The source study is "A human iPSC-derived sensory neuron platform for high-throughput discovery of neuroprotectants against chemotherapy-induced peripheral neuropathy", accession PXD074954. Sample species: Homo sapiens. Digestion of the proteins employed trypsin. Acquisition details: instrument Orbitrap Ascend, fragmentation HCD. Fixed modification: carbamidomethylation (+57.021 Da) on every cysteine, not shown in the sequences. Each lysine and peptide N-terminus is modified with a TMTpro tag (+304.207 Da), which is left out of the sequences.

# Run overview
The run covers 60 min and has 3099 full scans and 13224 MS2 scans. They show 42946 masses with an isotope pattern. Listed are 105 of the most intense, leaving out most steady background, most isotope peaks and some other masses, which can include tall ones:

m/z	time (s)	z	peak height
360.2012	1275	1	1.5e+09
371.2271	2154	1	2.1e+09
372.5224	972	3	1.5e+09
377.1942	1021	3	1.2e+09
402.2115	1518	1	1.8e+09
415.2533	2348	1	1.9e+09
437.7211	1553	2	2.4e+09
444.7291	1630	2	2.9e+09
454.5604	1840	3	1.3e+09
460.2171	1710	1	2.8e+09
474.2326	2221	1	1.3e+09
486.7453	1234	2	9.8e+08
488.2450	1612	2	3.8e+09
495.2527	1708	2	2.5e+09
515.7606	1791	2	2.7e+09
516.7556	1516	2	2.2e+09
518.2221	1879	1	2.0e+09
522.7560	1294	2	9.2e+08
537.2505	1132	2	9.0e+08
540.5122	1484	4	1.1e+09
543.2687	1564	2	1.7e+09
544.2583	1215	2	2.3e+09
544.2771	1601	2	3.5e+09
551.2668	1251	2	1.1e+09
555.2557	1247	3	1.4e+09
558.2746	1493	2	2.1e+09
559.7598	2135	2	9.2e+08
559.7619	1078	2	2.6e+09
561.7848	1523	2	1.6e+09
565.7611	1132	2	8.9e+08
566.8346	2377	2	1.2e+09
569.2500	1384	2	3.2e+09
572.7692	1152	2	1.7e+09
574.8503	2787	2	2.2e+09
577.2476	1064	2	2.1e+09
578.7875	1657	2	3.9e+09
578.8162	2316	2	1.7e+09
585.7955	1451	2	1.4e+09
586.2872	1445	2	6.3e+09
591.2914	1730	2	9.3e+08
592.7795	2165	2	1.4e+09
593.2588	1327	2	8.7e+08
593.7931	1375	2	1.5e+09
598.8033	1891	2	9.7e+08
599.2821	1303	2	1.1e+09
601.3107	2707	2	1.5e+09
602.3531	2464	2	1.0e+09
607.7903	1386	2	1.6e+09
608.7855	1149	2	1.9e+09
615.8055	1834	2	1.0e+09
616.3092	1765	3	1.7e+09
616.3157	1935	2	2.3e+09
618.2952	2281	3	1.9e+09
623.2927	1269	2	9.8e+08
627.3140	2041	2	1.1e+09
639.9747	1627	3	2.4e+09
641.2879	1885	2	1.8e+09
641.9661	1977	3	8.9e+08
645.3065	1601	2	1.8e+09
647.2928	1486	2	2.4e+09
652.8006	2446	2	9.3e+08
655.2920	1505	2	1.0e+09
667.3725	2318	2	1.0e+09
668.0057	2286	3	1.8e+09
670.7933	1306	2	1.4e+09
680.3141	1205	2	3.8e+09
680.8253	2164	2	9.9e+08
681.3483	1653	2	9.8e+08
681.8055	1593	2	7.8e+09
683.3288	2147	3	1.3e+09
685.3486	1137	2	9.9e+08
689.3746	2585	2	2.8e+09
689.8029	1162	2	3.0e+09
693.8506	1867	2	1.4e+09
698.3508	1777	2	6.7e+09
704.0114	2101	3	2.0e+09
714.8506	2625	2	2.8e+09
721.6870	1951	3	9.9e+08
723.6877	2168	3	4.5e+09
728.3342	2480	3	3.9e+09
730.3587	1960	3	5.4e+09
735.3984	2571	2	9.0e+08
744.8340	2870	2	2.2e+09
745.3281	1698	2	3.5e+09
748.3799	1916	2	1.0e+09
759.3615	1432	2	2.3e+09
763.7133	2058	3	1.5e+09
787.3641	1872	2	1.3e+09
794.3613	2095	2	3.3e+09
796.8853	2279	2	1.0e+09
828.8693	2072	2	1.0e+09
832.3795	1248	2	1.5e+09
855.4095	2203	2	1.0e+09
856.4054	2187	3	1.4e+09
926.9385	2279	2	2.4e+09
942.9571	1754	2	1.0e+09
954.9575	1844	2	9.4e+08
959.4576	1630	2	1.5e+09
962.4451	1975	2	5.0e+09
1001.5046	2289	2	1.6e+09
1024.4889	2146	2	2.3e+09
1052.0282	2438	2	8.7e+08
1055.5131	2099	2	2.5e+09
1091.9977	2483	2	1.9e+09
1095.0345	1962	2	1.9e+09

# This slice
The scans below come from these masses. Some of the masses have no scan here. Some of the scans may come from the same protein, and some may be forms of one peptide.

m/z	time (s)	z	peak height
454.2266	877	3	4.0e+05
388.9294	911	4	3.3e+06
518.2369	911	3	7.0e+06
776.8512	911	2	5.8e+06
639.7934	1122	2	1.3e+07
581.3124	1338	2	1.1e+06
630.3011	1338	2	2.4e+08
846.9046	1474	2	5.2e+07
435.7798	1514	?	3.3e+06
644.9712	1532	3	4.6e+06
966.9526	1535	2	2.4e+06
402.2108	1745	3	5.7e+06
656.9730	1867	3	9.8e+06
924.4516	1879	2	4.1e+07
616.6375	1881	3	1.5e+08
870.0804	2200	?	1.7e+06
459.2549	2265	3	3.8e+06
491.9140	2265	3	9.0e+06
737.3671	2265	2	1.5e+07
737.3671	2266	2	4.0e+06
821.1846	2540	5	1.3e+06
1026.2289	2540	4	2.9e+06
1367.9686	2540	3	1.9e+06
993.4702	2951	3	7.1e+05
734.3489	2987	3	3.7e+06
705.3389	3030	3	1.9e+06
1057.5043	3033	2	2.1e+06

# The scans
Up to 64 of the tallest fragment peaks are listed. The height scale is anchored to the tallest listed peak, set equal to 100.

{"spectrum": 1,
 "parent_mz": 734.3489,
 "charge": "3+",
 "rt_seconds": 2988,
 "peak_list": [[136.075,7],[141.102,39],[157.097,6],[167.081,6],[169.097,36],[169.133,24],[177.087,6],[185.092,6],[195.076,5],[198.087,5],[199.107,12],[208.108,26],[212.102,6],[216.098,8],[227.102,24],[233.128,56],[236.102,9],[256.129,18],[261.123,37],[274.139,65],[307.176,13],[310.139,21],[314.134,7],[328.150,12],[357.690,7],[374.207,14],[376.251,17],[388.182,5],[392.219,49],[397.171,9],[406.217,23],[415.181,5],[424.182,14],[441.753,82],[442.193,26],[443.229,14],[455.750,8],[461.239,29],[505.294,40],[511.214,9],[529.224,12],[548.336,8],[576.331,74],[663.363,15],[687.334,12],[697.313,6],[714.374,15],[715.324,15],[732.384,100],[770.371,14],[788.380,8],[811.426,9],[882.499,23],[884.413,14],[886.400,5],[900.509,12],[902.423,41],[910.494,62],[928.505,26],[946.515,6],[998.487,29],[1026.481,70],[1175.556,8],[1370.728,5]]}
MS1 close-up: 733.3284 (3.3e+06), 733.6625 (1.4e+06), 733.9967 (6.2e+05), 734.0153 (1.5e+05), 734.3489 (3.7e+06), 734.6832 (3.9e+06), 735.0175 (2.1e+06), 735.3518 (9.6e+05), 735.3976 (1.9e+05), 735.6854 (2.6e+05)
Assignments: 177.09 y2 +AS, 274.14 y3 +P, 388.18 y4 +N, 715.32 y7 +PET, 1175.56 y11, 376.25 b1 +A, 505.29 b2 +E, 576.33 b3 +A, 663.36 b4 +S, 1026.48 b7 +S[+79.9663]PV, 256.13 y3-H2O, 697.31 y7-H2O, 732.38 b5-H3PO4, 928.51 b7-H3PO4, 548.34 a3, 998.49 a7, 310.14 int PET-H2O, 314.13 int SPE, 328.15 int PET, 374.21 int PYL, 415.18 int SPET, 442.19 int PETN, 461.24 int PYLS, 687.33 int PYLSPE, 136.08 immonium Y
Putative IDs:
1) AEASS[+79.9663]PVPYLSPETNPAS	98%

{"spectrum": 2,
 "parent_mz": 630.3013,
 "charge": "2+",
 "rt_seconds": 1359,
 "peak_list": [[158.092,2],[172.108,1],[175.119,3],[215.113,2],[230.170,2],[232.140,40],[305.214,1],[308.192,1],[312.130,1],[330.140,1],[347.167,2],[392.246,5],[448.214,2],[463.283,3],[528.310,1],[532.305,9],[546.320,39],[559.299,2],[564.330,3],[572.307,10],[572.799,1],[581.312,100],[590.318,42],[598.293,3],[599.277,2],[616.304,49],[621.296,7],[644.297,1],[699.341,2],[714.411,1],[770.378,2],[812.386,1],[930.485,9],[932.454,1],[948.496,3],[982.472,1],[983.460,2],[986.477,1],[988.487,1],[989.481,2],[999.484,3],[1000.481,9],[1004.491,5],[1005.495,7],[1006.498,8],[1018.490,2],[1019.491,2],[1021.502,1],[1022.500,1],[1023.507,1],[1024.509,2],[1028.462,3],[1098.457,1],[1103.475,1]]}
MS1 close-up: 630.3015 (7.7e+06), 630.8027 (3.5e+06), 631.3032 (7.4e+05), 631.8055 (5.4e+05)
Assignments: 175.12 y1 +R, 232.14 y2 +G, 347.17 y3 +D, 448.21 y4 +T, 616.30 y6 +PA, 392.25 b1 +S, 463.28 b2 +A, 644.30 b3 +T[+79.9663], 812.39 b5 +PA, 1028.46 b7 +TD, 158.09 y1-NH3, 215.11 y2-NH3, 330.14 y3-NH3, 598.29 y6-H2O, 599.28 y6-NH3, 699.34 y7-H3PO4, 770.38 y8-H3PO4, 546.32 b3-H3PO4, 714.41 b5-H3PO4, 930.49 b7-H3PO4, 581.31 parent-H3PO4^2, 621.30 parent-H2O^2, 305.21 cleaved tag
Putative IDs:
1) SAT[+79.9663]PATDGR	99%

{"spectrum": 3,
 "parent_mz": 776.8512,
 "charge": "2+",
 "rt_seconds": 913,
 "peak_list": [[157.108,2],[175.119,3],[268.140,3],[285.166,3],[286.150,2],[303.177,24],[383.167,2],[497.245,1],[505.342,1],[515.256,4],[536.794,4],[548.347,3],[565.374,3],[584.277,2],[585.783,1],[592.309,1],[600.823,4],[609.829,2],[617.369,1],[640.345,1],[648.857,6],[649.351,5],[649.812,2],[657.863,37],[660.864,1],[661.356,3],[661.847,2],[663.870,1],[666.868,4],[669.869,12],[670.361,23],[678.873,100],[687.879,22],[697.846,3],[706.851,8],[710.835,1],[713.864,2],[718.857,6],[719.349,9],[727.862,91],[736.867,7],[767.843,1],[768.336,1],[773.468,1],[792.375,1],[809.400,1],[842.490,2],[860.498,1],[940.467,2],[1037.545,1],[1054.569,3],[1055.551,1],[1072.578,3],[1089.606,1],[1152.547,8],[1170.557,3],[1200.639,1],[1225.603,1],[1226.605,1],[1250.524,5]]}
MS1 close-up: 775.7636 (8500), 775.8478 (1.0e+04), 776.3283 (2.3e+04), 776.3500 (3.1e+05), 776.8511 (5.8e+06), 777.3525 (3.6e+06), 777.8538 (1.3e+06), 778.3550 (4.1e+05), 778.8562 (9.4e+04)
Assignments: 175.12 y1 +R, 303.18 y2 +Q, 515.26 y4 +PD, 548.35 b2 +SR, 1250.52 b7, 157.11 y1-H2O, 285.17 y2-H2O, 286.15 y2-NH3, 497.25 y4-H2O, 584.28 y5-H3PO4, 617.37 b3-H3PO4, 773.47 b4-H3PO4, 940.47 b5-H3PO4, 1152.55 b7-H3PO4, 727.86 parent-H3PO4^2, 767.84 parent-H2O^2, 768.34 parent-NH3^2
Putative IDs:
1) SRS[+79.9663]RS[+79.9663]PDQR	90%
2) S[+79.9663]RSRS[+79.9663]PDQR	5%
The site of the modification is ambiguous.

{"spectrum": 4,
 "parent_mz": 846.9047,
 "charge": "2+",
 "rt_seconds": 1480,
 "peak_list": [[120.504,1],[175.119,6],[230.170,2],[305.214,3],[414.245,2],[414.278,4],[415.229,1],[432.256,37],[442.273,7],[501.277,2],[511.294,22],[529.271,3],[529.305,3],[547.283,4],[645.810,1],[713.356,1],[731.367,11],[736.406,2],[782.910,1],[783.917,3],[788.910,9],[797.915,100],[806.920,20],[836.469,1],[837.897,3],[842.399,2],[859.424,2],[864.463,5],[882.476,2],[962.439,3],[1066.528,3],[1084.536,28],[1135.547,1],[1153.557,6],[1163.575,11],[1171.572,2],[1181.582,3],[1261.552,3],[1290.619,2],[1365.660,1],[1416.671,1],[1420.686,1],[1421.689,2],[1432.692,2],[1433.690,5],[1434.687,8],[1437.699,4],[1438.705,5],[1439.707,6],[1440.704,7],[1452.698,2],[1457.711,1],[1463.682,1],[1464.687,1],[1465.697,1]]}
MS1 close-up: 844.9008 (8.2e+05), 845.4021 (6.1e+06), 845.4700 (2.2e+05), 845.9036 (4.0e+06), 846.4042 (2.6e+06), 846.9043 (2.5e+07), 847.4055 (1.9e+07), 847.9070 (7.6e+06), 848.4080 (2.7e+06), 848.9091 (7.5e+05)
Assignments: 175.12 y1 +R, 432.26 y4 +GSL, 547.28 y5 +N[+0.9840], 442.27 b1 +H, 529.31 b2 +S, 882.48 b5 +PQQ, 1261.55 b8 +PS[+79.9663]N[+0.9840], 414.25 y4-H2O, 415.23 y4-NH3, 529.27 y5-H2O, 713.36 y7-H3PO4, 1066.53 y10-H3PO4, 1153.56 y11-H3PO4, 511.29 b2-H2O, 736.41 b4-H2O, 864.46 b5-H2O, 1163.58 b8-H3PO4, 414.28 a1, 797.92 parent-H3PO4^2, 837.90 parent-H2O^2, 305.21 cleaved tag
Putative IDs:
1) HSPQQPS[+79.9663]N[+0.9840]GSLR	50%
2) other	50%

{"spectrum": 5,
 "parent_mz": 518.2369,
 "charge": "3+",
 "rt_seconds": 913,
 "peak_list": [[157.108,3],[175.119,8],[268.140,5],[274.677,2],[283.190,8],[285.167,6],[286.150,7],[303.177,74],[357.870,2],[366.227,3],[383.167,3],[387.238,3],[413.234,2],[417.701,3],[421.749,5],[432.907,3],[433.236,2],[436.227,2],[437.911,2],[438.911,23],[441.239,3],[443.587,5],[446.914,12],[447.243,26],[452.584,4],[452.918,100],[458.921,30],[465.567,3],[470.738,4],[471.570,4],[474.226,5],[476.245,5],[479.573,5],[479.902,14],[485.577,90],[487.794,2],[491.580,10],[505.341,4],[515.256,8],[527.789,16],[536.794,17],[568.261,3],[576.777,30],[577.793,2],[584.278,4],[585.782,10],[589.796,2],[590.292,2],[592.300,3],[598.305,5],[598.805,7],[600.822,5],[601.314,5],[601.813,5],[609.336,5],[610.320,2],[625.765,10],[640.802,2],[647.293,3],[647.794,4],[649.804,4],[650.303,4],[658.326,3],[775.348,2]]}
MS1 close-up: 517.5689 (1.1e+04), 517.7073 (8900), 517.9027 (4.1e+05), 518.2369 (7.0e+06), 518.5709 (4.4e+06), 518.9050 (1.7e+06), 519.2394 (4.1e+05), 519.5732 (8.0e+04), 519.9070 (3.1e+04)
Same neutral mass as scan 3, at another charge and at about the same time. A modification may sit on another residue here, which would move the fragments between the two sites. The peaks in common include scan 3's y1, y2 and y4.
Assignments: 175.12 y1 +R, 303.18 y2 +Q, 515.26 y4 +PD, 436.23 b4^2, 625.77 b7^2 +S[+79.9663]PD, 157.11 y1-H2O, 285.17 y2-H2O, 286.15 y2-NH3, 584.28 y5-H3PO4, 387.24 b4-H3PO4^2, 470.74 b5-H3PO4^2, 576.78 b7-H3PO4^2, 640.80 b8-H3PO4^2, 485.58 parent-H3PO4^3
Putative IDs:
1) S[+79.9663]RSRS[+79.9663]PDQR	50%
2) SRS[+79.9663]RS[+79.9663]PDQR	45%
The site of the modification is ambiguous.

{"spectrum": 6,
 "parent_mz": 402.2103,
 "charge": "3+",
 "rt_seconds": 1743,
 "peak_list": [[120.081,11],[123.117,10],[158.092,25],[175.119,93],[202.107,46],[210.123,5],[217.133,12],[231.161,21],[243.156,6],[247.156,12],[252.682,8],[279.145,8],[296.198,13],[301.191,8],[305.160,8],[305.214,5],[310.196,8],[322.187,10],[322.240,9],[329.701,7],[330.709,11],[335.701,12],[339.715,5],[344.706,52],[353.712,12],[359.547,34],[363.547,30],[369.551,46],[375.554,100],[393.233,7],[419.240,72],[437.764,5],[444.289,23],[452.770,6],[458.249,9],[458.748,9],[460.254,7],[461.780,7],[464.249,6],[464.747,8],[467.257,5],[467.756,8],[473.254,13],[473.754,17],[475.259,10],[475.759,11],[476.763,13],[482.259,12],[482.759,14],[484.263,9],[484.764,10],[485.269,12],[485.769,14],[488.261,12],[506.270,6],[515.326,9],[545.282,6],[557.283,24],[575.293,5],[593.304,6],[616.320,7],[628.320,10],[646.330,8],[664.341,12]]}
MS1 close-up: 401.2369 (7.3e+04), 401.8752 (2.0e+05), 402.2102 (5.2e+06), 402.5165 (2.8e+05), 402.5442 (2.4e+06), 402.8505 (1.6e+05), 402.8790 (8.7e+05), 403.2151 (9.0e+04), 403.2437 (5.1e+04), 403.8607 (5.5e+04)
Assignments: 175.12 y1 +R, 322.19 y2 +F, 419.24 y3 +P, 210.12 y3^2, 231.16 b1^2 +R, 310.20 b3^2 +AS, 158.09 y1-NH3, 305.16 y2-NH3, 488.26 y4-H3PO4, 575.29 y5-H3PO4, 646.33 y6-H3PO4, 515.33 b2-NH3, 301.19 b3-H2O^2, 344.71 b4-H3PO4^2, 393.23 b5-H3PO4^2, 369.55 parent-H3PO4^3, 120.08 immonium F, 305.21 cleaved tag
Putative IDs:
1) RASS[+79.9663]PFR	65%
2) RAS[+79.9663]SPFR	30%
The site of the modification is ambiguous.

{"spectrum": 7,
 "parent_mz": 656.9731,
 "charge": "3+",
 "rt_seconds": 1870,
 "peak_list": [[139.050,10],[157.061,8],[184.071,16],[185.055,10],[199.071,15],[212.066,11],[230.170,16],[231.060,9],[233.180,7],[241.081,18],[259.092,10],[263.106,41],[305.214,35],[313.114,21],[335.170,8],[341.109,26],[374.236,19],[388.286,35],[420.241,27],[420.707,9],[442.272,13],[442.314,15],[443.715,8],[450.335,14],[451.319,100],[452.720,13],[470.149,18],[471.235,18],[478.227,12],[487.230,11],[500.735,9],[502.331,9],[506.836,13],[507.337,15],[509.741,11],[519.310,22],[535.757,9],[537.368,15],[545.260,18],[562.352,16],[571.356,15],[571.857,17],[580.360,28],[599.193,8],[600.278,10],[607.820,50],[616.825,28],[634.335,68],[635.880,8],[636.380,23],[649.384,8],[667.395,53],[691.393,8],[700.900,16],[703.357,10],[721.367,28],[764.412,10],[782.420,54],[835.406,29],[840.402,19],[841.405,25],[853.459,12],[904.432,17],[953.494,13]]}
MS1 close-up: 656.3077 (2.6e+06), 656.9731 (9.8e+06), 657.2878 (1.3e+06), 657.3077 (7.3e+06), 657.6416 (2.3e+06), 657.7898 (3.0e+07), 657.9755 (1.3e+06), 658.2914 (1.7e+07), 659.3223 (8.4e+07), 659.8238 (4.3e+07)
Assignments: 451.32 y1 +K, 580.36 y2 +E, 667.40 y3 +S, 782.42 y4 +D, 853.46 y5 +A, 420.24 b1 +D, 519.31 b2 +V, 634.34 b3 +D, 721.37 b4 +S, 835.41 b5 +N, 562.35 y2-H2O, 649.38 y3-H2O, 764.41 y4-H2O, 703.36 b4-H2O, 904.43 b6-H3PO4, 305.21 cleaved tag
Putative IDs:
1) DVDSNS[+79.9663]NADSEK	99%

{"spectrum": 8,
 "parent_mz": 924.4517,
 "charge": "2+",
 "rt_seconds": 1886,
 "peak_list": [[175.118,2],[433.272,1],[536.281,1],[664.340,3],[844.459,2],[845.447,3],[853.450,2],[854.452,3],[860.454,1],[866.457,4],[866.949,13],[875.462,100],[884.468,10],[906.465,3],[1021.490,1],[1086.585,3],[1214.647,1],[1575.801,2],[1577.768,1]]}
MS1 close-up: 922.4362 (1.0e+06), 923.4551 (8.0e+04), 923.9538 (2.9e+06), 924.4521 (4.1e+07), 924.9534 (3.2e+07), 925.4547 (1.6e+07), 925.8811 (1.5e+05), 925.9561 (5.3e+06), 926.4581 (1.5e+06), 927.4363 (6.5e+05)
Assignments: 175.12 y1 +R, 536.28 y4 +PTY, 664.34 y5 +Q, 906.47 y7 +LE, 1021.49 y8 +D, 433.27 b1 +Q, 844.46 b5-H3PO4, 1086.59 b7-H3PO4, 1214.65 b8-H3PO4, 1575.80 b11-H3PO4, 875.46 parent-H3PO4^2
Putative IDs:
1) QAS[+79.9663]RDLEQPTYR	99%

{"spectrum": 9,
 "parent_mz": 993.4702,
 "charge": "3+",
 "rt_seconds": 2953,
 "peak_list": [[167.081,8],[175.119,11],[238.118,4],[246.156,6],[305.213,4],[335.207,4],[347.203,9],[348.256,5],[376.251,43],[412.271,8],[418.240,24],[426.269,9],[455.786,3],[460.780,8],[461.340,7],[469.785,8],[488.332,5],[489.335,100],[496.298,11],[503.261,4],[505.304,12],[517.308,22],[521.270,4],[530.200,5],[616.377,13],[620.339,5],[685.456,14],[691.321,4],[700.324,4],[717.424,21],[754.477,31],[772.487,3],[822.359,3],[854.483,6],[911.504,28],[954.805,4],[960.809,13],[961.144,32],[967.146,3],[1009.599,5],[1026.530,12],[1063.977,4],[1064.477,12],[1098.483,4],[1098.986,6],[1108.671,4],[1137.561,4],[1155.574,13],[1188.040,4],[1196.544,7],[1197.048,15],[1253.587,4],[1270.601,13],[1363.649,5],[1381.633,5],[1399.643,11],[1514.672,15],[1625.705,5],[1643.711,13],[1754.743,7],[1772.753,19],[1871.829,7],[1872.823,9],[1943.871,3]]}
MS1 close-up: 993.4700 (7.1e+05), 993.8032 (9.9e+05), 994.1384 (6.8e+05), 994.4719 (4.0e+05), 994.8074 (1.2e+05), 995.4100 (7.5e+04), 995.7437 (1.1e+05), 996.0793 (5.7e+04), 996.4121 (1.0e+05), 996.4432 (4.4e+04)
Assignments: 175.12 y1 +R, 246.16 y2 +A, 347.20 y3 +T, 418.24 y4 +A, 517.31 y5 +V, 616.38 y6 +V, 717.42 y7 +T, 854.48 y8 +H, 911.50 y9 +G, 1026.53 y10 +D, 1155.57 y11 +E, 1270.60 y12 +D, 1399.64 y13 +E, 700.32 y13^2, 1514.67 y14 +D, 1643.71 y15 +E, 822.36 y15^2, 1772.75 y16 +E, 1871.83 y17 +V, 1063.98 y20^2 +PSA, 376.25 b1 +A, 489.34 b2 +I, 685.46 b4 +PV, 1137.56 y11-H2O, 1381.63 y13-H2O, 691.32 y13-H2O^2, 1625.71 y15-H2O, 1754.74 y16-H2O, 1098.48 y21-H3PO4^2, 1196.54 y23-H3PO4^2, 754.48 b5-H3PO4, 1009.60 b8-H3PO4, 1108.67 b9-H3PO4, 348.26 a1, 461.34 a2, 960.81 parent-H3PO4^3, 305.21 cleaved tag, 961.14 parent-H3PO4^3 13C, 1098.99 y21-H3PO4^2 13C, 1197.05 y23-H3PO4^2 13C, 1872.82 y17 13C
Putative IDs:
1) AIPVS[+79.9663]PSAVEEDEDEDGHTVVATAR	90%
2) AIPVSPS[+79.9663]AVEEDEDEDGHTVVATAR	10%
The site of the modification is ambiguous.

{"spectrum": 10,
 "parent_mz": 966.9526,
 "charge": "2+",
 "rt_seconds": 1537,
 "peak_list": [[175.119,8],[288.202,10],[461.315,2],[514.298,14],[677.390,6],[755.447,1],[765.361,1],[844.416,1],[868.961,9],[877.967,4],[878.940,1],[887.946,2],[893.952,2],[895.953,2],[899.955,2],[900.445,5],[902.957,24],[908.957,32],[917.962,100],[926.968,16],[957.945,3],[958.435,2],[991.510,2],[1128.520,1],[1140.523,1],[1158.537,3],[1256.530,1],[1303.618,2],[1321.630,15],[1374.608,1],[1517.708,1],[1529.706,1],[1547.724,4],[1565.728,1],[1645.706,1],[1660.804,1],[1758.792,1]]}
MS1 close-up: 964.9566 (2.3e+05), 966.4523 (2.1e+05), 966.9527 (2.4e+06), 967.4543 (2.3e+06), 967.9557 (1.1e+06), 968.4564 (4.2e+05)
Assignments: 175.12 y1 +R, 288.20 y2 +I, 514.30 y4 +PE, 461.32 b1 +R, 677.39 b3 +TD, 991.51 b6 +ANE, 1645.71 b12, 1758.79 b13 +I, 844.42 y8-H3PO4, 1158.54 y11-H3PO4, 1374.61 y13-H3PO4, 1321.63 b10-H3PO4, 1547.72 b12-H3PO4, 1660.80 b13-H3PO4, 917.96 parent-H3PO4^2, 957.95 parent-H2O^2, 958.44 parent-NH3^2
Putative IDs:
1) RTDANESSSS[+79.9663]PEIR	70%
2) RTDANES[+79.9663]SSSPEIR	5%
3) RTDANESS[+79.9663]SSPEIR	5%
4) other	20%
The site of the modification is ambiguous.

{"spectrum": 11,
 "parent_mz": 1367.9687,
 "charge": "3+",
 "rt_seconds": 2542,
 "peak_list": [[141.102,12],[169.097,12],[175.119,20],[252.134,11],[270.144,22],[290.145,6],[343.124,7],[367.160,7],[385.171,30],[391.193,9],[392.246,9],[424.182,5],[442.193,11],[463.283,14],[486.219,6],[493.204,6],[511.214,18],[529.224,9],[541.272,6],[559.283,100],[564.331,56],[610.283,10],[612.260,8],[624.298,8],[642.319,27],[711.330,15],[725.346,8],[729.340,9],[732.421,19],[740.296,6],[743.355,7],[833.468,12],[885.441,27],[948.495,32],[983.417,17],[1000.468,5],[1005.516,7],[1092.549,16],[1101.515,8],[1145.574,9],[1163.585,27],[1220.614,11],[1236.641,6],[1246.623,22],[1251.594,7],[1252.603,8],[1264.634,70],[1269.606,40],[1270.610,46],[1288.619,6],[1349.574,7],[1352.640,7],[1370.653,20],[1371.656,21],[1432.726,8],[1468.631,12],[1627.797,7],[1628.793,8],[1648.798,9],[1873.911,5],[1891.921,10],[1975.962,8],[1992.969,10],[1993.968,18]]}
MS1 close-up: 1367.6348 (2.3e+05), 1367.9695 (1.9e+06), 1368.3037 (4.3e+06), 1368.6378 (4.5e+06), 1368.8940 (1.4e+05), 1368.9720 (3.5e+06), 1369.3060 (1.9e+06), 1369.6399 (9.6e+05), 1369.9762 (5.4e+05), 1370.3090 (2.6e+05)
Assignments: 175.12 y1 +R, 290.15 y2 +D, 391.19 y3 +T, 559.28 y5 +PA, 740.30 y6 +T[+79.9663], 983.42 y9 +GSV, 1468.63 y14, 392.25 b1 +S, 463.28 b2 +A, 564.33 b3 +T, 732.42 b5 +PA, 833.47 b6 +T, 948.50 b7 +D, 1005.52 b8 +G, 1092.55 b9 +S, 1163.59 b10 +A, 1264.63 b11 +T, 1432.73 b13 +PA, 1648.80 b15 +TD, 1891.92 b18 +GSV, 1992.97 b19 +T, 541.27 y5-H2O, 642.32 y6-H3PO4, 885.44 y9-H3PO4, 1000.47 y10-H3PO4, 1101.52 y11-H3PO4, 1269.61 y13-H3PO4, 1349.57 y13-H2O, 1370.65 y14-H3PO4, 1627.80 y17-H3PO4, 1145.57 b10-H2O, 1246.62 b11-H2O, 1873.91 b18-H2O, 1236.64 a11, 141.10 int PA-CO, 169.10 int PA, 252.13 int ATP-H2O, 270.14 int ATP, 385.17 int PATD, 442.19 int PATDG, 529.22 int PATDGS, 1270.61 y13-H3PO4 13C, 1371.66 y14-H3PO4 13C, 1628.79 y17-H3PO4 13C, 1993.97 b19 13C
Putative IDs:
1) SATPATDGSATPATDGSVTPATDGSITPATDGSVT[+79.9663]PATDR	99%

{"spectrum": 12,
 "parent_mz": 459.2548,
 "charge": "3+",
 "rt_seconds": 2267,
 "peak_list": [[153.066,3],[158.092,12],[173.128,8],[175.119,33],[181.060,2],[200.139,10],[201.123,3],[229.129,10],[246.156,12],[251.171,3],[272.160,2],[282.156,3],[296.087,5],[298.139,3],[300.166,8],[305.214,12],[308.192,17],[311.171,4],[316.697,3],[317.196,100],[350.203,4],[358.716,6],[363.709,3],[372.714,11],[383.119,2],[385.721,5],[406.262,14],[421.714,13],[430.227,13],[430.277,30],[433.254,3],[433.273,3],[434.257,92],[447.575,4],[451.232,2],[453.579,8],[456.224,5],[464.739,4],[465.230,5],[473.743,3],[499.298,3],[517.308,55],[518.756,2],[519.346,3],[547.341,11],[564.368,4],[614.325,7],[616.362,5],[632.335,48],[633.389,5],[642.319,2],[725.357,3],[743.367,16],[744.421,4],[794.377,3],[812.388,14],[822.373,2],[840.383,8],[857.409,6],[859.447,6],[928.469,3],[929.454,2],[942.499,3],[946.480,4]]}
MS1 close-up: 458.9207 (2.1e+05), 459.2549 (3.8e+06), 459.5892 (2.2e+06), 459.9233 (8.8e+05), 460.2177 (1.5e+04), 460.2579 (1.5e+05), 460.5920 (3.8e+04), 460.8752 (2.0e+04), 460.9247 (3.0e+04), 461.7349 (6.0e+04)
Assignments: 175.12 y1 +R, 246.16 y2 +A, 317.20 y3 +A, 430.28 y4 +L, 517.31 y5 +S, 632.34 y6 +D, 942.50 y9 +IS[-18.0106]Q, 434.26 b1 +E, 547.34 b2 +I, 616.36 b3 +S[-18.0106], 744.42 b4 +Q, 859.45 b5 +D, 946.48 b6 +S, 158.09 y1-NH3, 229.13 y2-NH3, 300.17 y3-NH3, 499.30 y5-H2O, 614.33 y6-H2O, 743.37 y7-NH3, 812.39 y8-NH3, 928.47 b6-H2O, 929.45 b6-NH3, 406.26 a1, 519.35 a2, 453.58 parent-NH3^3, 173.13 int SL-CO, 201.12 int SL, 272.16 int SLA, 311.17 int IS[-18.0106]Q, 305.21 cleaved tag
Putative IDs:
1) EIS[-18.0106]QDSLAAR	90%

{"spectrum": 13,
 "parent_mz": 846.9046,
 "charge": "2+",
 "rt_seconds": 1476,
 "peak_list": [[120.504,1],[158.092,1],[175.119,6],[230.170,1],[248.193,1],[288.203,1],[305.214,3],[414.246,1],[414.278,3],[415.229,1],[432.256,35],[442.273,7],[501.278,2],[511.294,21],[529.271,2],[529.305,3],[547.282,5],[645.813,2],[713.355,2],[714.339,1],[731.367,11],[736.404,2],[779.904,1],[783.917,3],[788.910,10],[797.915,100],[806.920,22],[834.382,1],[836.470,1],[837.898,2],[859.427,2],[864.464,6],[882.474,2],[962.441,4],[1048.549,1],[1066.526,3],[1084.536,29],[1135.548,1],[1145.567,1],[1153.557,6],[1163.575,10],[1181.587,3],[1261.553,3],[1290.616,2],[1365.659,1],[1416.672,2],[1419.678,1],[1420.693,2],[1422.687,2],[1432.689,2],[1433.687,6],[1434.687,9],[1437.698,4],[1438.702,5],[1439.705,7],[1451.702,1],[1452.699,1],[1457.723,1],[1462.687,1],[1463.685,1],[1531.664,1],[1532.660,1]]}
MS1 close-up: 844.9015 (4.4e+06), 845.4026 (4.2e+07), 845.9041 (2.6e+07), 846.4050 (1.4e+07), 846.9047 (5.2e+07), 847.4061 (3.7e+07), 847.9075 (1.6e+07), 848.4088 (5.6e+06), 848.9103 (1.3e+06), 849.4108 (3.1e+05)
Assignments: 175.12 y1 +R, 288.20 y2 +L, 432.26 y4 +GS, 547.28 y5 +N[+0.9840], 442.27 b1 +H, 529.31 b2 +S, 882.47 b5 +PQQ, 1261.55 b8 +PS[+79.9663]N[+0.9840], 158.09 y1-NH3, 414.25 y4-H2O, 415.23 y4-NH3, 529.27 y5-H2O, 713.36 y7-H3PO4, 1066.53 y10-H3PO4, 1153.56 y11-H3PO4, 511.29 b2-H2O, 736.40 b4-H2O, 864.46 b5-H2O, 1048.55 b7-H3PO4, 1163.58 b8-H3PO4, 414.28 a1, 797.92 parent-H3PO4^2, 837.90 parent-H2O^2, 305.21 cleaved tag
Putative IDs:
1) HSPQQPS[+79.9663]N[+0.9840]GSLR	80%
2) other	20%

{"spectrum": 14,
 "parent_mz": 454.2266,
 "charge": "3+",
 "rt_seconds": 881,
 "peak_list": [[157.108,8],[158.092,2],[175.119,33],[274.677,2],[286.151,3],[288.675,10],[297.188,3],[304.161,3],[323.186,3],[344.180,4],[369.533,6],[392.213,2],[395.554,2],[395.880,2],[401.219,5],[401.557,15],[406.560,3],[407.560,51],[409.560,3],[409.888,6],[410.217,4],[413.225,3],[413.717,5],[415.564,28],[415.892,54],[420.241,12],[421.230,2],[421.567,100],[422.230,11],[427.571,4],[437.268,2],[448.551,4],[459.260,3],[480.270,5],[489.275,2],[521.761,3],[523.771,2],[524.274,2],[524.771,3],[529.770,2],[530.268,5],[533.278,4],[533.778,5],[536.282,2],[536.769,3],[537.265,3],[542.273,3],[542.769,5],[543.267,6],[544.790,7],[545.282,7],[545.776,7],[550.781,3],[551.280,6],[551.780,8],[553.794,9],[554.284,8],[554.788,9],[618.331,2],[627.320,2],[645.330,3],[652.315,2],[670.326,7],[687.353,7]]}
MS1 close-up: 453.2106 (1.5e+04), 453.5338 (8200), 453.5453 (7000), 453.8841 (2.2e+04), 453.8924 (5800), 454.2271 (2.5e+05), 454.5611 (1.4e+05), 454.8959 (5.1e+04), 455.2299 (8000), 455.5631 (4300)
Assignments: 175.12 y1 +R, 304.16 y2 +E, 618.33 y5 +ASR, 420.24 b1 +D, 288.68 b2^2 +R, 157.11 y1-H2O, 158.09 y1-NH3, 286.15 y2-H2O, 530.27 y4-NH3, 687.35 y6-H3PO4, 344.18 y6-H3PO4^2, 422.23 y7-H3PO4^2, 323.19 b3-H3PO4^2, 480.27 b6-H3PO4^2, 544.79 b7-H3PO4^2, 421.57 parent-H3PO4^3, 448.55 parent-NH3^3
Putative IDs:
1) DRS[+79.9663]ASRER	80%
2) other	20%

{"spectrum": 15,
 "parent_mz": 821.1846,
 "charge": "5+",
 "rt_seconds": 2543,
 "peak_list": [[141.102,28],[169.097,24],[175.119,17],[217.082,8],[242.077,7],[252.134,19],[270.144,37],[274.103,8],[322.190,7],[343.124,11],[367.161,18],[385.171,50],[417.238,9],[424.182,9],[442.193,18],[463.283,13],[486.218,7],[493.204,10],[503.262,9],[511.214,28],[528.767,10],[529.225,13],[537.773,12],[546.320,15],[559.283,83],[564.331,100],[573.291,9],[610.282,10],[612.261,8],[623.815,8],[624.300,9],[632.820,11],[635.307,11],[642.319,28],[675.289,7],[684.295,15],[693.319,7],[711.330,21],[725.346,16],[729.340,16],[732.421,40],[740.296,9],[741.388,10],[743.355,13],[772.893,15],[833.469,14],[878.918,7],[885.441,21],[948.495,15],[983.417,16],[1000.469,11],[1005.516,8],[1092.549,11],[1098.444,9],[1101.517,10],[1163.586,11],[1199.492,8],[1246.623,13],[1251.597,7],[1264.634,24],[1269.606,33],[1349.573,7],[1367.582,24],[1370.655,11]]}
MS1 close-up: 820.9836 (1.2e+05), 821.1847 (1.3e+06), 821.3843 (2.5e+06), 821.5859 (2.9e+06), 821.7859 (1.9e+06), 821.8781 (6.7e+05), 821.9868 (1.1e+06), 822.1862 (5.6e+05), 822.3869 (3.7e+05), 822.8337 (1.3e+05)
Same neutral mass as scan 11, in a different charge state and at about the same time. The peaks in common include that scan's b8, b9, b10, b11, y1, y5, y6 and y9.
Assignments: 175.12 y1 +R, 559.28 y5, 740.30 y6 +T[+79.9663], 983.42 y9 +GSV, 1098.44 y10 +D, 1199.49 y11 +T, 1367.58 y13 +PA, 684.30 y13^2, 463.28 b2 +SA, 564.33 b3 +T, 732.42 b5 +PA, 833.47 b6 +T, 948.50 b7 +D, 1005.52 b8 +G, 1092.55 b9 +S, 1163.59 b10 +A, 1264.63 b11 +T, 642.32 y6-H3PO4, 741.39 y7-H3PO4, 885.44 y9-H3PO4, 1000.47 y10-H3PO4, 1101.52 y11-H3PO4, 1269.61 y13-H3PO4, 1349.57 y13-H2O, 635.31 y13-H3PO4^2, 675.29 y13-H2O^2, 1370.66 y14-H3PO4, 546.32 b3-H2O, 1246.62 b11-H2O, 141.10 int PA-CO, 169.10 int PA, 217.08 int TD, 252.13 int ATP-H2O, 270.14 int ATP, 274.10 int TDG, 385.17 int PATD, 442.19 int PATDG, 529.23 int PATDGS
Putative IDs:
1) SATPATDGSATPATDGSVTPATDGSITPATDGSVT[+79.9663]PATDR	90%

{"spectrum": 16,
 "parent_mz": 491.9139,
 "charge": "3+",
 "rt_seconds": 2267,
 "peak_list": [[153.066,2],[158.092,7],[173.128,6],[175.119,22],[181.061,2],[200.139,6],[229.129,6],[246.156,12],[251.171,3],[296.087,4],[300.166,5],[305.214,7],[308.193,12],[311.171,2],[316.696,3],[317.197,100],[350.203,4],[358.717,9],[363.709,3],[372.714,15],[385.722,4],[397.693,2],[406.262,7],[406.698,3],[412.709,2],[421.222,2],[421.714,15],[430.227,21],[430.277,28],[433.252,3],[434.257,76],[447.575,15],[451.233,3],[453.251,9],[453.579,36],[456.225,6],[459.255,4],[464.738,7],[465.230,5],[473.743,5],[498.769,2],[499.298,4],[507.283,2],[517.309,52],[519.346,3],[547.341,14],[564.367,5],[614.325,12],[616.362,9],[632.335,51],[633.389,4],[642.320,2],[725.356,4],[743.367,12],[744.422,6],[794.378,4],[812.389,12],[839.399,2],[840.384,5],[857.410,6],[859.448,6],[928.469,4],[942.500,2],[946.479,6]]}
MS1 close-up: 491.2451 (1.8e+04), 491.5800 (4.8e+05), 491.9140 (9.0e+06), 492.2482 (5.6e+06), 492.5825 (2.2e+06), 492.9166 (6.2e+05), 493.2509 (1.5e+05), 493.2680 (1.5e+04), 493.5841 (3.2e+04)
Compared with scan 12, the neutral mass is about 97.98 Da heavier. Shared peaks include scan 12's b1, b2, y1, y2, y3, y4, y5 and y6.
Assignments: 175.12 y1 +R, 246.16 y2 +A, 317.20 y3 +A, 430.28 y4 +L, 517.31 y5 +S, 632.34 y6 +D, 434.26 b1 +E, 547.34 b2 +I, 158.09 y1-NH3, 229.13 y2-NH3, 300.17 y3-NH3, 499.30 y5-H2O, 614.33 y6-H2O, 743.37 y7-NH3, 942.50 y9-H3PO4, 616.36 b3-H3PO4, 744.42 b4-H3PO4, 859.45 b5-H3PO4, 946.48 b6-H3PO4, 406.26 a1, 519.35 a2, 459.26 parent-H3PO4^3, 305.21 cleaved tag
Putative IDs:
1) EIS[+79.9663]QDSLAAR	99%

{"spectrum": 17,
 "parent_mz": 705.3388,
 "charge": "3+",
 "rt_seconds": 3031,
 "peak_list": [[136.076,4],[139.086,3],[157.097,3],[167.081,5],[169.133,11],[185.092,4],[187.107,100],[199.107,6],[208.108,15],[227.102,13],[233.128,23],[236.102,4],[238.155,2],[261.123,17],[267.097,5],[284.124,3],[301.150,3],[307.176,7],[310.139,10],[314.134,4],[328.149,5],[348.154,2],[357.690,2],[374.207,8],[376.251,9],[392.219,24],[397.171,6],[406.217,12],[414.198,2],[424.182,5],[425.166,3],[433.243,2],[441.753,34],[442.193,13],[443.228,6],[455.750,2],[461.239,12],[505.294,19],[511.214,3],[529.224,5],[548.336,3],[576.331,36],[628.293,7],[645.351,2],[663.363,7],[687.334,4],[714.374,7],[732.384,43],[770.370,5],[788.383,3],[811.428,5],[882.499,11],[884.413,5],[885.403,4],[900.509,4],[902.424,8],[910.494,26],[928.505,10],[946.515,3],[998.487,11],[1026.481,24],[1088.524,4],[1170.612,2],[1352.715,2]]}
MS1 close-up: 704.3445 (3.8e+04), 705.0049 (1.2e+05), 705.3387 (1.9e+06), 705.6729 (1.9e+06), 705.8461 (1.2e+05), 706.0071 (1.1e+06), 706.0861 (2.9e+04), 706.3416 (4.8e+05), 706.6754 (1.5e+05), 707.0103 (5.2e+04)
Relative to scan 1, the neutral mass is about 87.03 Da lighter. Shared peaks include that scan's b1, b2, b3, b4 and b7. Moved by the same mass: that scan's y3 to 187.11 (y2 here), y4 to 301.15 (y3 here), y7 to 628.29 (y6 here), y11 to 1088.52 (y10 here).
Assignments: 187.11 y2 +PA, 301.15 y3 +N, 628.29 y6 +PET, 1088.52 y10, 376.25 b1 +A, 505.29 b2 +E, 576.33 b3 +A, 663.36 b4 +S, 1026.48 b7 +S[+79.9663]PV, 284.12 y3-NH3, 645.35 b4-H2O, 732.38 b5-H3PO4, 928.51 b7-H3PO4, 548.34 a3, 998.49 a7, 157.10 int SP-CO, 167.08 int SP-H2O, 185.09 int SP, 199.11 int PE-CO, 227.10 int PE, 233.13 int PY-CO, 261.12 int PY, 310.14 int PET-H2O, 314.13 int SPE, 328.15 int PET, 374.21 int PYL, 442.19 int PETN, 461.24 int PYLS, 687.33 int PYLSPE, 136.08 immonium Y
Putative IDs:
1) AEASS[+79.9663]PVPYLSPETNPA	98%

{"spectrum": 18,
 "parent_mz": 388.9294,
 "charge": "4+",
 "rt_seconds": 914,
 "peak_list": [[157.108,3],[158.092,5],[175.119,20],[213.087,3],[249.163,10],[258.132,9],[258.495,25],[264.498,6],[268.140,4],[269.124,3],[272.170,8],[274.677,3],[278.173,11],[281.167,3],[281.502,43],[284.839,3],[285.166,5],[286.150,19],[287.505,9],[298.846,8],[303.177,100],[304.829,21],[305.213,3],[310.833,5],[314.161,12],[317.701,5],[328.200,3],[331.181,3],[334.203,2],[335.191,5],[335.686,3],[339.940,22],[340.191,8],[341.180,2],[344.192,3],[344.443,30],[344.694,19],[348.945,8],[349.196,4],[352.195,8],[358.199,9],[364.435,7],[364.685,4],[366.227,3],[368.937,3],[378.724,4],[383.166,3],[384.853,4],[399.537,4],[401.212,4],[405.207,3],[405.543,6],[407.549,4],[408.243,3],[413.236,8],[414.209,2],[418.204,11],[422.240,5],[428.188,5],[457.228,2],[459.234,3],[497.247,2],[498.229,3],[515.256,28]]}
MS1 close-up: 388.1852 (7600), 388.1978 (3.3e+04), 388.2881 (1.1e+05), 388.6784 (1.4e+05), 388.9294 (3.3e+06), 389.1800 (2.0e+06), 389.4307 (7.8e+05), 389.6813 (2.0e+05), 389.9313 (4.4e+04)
Assignments: 175.12 y1 +R, 303.18 y2 +Q, 418.20 y3 +D, 515.26 y4 +P, 258.13 y4^2, 157.11 y1-H2O, 158.09 y1-NH3, 285.17 y2-H2O, 286.15 y2-NH3, 497.25 y4-H2O, 498.23 y4-NH3, 414.21 y7-H3PO4^2, 364.44 parent-H3PO4^4, 305.21 cleaved tag, 364.69 parent-H3PO4^4 13C
Putative IDs:
1) S[+79.9663]RSRS[+79.9663]PDQR	50%
2) SRS[+79.9663]RS[+79.9663]PDQR	40%
3) S[+79.9663]RS[+79.9663]RSPDQR	10%
The site of the modification is ambiguous.

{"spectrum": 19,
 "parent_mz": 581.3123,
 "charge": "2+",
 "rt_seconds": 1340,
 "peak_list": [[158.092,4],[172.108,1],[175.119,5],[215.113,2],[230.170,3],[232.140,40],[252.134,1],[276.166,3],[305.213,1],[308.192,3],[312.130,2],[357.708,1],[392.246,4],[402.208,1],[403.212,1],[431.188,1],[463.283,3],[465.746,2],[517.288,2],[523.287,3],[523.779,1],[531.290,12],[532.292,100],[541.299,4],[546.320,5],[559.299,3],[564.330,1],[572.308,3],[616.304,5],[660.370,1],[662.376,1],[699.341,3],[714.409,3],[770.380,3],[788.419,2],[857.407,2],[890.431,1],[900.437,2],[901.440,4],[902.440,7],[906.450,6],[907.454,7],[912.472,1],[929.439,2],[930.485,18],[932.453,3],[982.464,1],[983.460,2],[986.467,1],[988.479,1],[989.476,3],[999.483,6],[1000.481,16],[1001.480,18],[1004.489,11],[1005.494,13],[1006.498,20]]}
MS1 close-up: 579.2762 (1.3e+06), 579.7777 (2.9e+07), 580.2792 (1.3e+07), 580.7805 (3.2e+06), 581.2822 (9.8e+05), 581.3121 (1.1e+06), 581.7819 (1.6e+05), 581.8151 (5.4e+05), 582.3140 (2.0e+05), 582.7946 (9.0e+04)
Against scan 2, this peptide measures about 97.98 Da lighter. The peaks in common include scan 2's b1, b2, y1, y2 and y6. Shifted by that mass: scan 2's b3 to 546.32, b5 to 714.41, b7 to 930.49.
Assignments: 175.12 y1 +R, 232.14 y2 +G, 616.30 y6, 699.34 y7 +T[-18.0106], 770.38 y8 +A, 392.25 b1 +S, 463.28 b2 +A, 546.32 b3 +T[-18.0106], 714.41 b5 +PA, 930.49 b7 +TD, 158.09 y1-NH3, 215.11 y2-NH3, 431.19 y4-NH3, 912.47 b7-H2O, 572.31 parent-H2O^2, 252.13 int AT[-18.0106]P, 305.21 cleaved tag
Putative IDs:
1) SAT[-18.0106]PATDGR	90%

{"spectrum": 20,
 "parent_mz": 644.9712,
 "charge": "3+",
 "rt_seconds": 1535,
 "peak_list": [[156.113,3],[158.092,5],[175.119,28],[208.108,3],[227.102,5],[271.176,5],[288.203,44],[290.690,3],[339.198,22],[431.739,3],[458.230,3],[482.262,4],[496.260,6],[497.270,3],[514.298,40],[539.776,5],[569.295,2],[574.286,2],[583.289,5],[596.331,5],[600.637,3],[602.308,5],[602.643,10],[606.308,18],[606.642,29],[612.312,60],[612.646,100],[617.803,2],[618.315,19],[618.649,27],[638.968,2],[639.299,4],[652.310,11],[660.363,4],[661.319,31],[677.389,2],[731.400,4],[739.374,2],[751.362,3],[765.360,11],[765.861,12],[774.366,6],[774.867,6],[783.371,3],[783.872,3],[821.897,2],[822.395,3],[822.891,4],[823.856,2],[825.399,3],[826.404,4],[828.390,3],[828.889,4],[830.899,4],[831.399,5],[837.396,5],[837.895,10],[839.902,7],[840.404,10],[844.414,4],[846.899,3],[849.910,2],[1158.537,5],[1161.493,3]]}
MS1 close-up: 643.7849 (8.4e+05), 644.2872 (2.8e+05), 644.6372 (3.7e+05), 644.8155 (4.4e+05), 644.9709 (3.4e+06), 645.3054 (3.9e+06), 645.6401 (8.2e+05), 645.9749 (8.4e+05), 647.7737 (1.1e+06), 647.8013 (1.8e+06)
Assignments: 175.12 y1 +R, 288.20 y2 +I, 514.30 y4 +PE, 677.39 b3 +RTD, 339.20 b3^2, 431.74 b5^2 +AN, 496.26 b6^2 +E, 539.78 b7^2 +S, 583.29 b8^2 +S, 158.09 y1-NH3, 271.18 y2-NH3, 497.27 y4-NH3, 844.41 y8-H3PO4, 1158.54 y11-H3PO4, 660.36 b3-NH3, 731.40 b4-NH3, 574.29 b8-H2O^2, 617.80 b9-H2O^2, 661.32 b10-H3PO4^2, 774.37 b12-H3PO4^2, 612.31 parent-H3PO4^3, 638.97 parent-H2O^3, 639.30 parent-NH3^3, 227.10 int PE, 612.65 parent-H3PO4^3 13C, 774.87 b12-H3PO4^2 13C
Putative IDs:
1) RTDANESSSS[+79.9663]PEIR	50%
2) RTDANESS[+79.9663]SSPEIR	25%
3) RTDANESSS[+79.9663]SPEIR	20%
The site of the modification is ambiguous.

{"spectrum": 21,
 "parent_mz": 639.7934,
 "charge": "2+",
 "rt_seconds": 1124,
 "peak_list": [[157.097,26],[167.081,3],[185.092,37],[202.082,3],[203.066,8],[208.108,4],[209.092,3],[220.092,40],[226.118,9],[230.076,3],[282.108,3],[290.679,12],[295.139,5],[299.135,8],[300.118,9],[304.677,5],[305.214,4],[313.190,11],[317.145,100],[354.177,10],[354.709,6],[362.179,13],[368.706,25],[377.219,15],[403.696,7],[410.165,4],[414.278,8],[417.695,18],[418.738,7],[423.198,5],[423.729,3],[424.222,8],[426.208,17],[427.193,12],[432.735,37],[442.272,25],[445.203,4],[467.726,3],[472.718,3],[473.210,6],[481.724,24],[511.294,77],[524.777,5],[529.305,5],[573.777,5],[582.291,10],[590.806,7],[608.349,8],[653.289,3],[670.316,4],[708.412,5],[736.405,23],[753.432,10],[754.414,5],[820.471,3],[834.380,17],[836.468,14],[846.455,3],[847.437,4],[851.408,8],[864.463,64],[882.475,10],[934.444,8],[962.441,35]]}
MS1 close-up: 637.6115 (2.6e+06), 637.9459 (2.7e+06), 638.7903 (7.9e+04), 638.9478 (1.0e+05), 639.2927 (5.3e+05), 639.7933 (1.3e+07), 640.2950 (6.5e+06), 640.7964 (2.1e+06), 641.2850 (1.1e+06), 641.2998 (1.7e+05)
Assignments: 220.09 y2 +SN, 317.15 y3 +P, 445.20 y4 +Q, 670.32 y6 +PQ, 442.27 b1 +H, 834.38 b4 +S[+79.9663]PQ, 417.70 b4^2, 962.44 b5 +Q, 481.72 b5^2, 202.08 y2-H2O, 203.07 y2-NH3, 299.14 y3-H2O, 300.12 y3-NH3, 427.19 y4-H2O, 653.29 y6-NH3, 511.29 b2-H3PO4, 608.35 b3-H3PO4, 736.41 b4-H3PO4, 368.71 b4-H3PO4^2, 864.46 b5-H3PO4, 432.74 b5-H3PO4^2, 472.72 b5-H2O^2, 473.21 b5-NH3^2, 524.78 b7-H3PO4^2, 414.28 a1, 934.44 a5, 590.81 parent-H3PO4^2, 157.10 int PS-CO, 167.08 int PS-H2O, 185.09 int PS, 226.12 int PQ, 354.18 int PQQ, 305.21 cleaved tag
Putative IDs:
1) HS[+79.9663]PQQPSN	99%

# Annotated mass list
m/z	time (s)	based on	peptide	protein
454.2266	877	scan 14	DRS[+79.9663]ASRER (uncertain)	TJP1, if the peptide is right
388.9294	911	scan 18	S[+79.9663]RSRS[+79.9663]PDQR (site uncertain)	TJP1
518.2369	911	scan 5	S[+79.9663]RSRS[+79.9663]PDQR (site uncertain)	TJP1
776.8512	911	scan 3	SRS[+79.9663]RS[+79.9663]PDQR (site uncertain)	TJP1
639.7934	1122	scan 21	HS[+79.9663]PQQPSN	TJP1
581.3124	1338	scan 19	SAT[-18.0106]PATDGR	CAMKV
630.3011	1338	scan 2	SAT[+79.9663]PATDGR	CAMKV
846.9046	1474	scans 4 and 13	HSPQQPS[+79.9663]N[+0.9840]GSLR (uncertain)	TJP1, if the peptide is right
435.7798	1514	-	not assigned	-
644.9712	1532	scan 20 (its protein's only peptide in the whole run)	RTDANESSSS[+79.9663]PEIR (site uncertain)	L3MBTL3 (rests on one peptide)
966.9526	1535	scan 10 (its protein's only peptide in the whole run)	RTDANESSSS[+79.9663]PEIR (site uncertain)	L3MBTL3 (rests on one peptide)
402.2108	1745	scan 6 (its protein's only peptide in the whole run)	RASS[+79.9663]PFR (site uncertain)	NOLC1 (rests on one peptide)
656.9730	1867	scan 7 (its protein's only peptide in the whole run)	DVDSNS[+79.9663]NADSEK	SETBP1 (rests on one peptide)
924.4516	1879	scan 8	QAS[+79.9663]RDLEQPTYR	TJP1
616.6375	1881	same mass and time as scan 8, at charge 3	QAS[+79.9663]RDLEQPTYR	TJP1
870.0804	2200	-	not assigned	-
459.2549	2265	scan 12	EIS[-18.0106]QDSLAAR	TJP1
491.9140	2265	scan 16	EIS[+79.9663]QDSLAAR	TJP1
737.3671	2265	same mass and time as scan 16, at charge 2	EIS[+79.9663]QDSLAAR	TJP1
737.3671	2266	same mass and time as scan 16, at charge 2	EIS[+79.9663]QDSLAAR	TJP1
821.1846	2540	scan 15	SATPATDGSATPATDGSVTPATDGSITPATDGSVT[+79.9663]PATDR	CAMKV
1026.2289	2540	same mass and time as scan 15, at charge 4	SATPATDGSATPATDGSVTPATDGSITPATDGSVT[+79.9663]PATDR	CAMKV
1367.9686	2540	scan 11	SATPATDGSATPATDGSVTPATDGSITPATDGSVT[+79.9663]PATDR	CAMKV
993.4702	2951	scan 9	AIPVS[+79.9663]PSAVEEDEDEDGHTVVATAR (site uncertain)	TJP1
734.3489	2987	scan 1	AEASS[+79.9663]PVPYLSPETNPAS	TJP1
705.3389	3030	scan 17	AEASS[+79.9663]PVPYLSPETNPA	TJP1
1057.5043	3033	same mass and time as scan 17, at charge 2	AEASS[+79.9663]PVPYLSPETNPA	TJP1

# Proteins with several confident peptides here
- Scans 1, 3, 5, 8, 9, 12, 16, 17, 18 and 21: 7 peptides of Tight junction protein 1 (TJP1, Q07157). These scans cover residues 210-219, 311-319, 328-335, 923-940, 1049-1060 and 1613-1637 of its 1748 residues. Scans 4, 13 and 14 may belong here too.
- Scans 2, 11, 15 and 19: 2 peptides of CaM kinase-like vesicle-associated protein (CAMKV, Q8NCB2). These scans cover residues 385-433 of its 501 residues.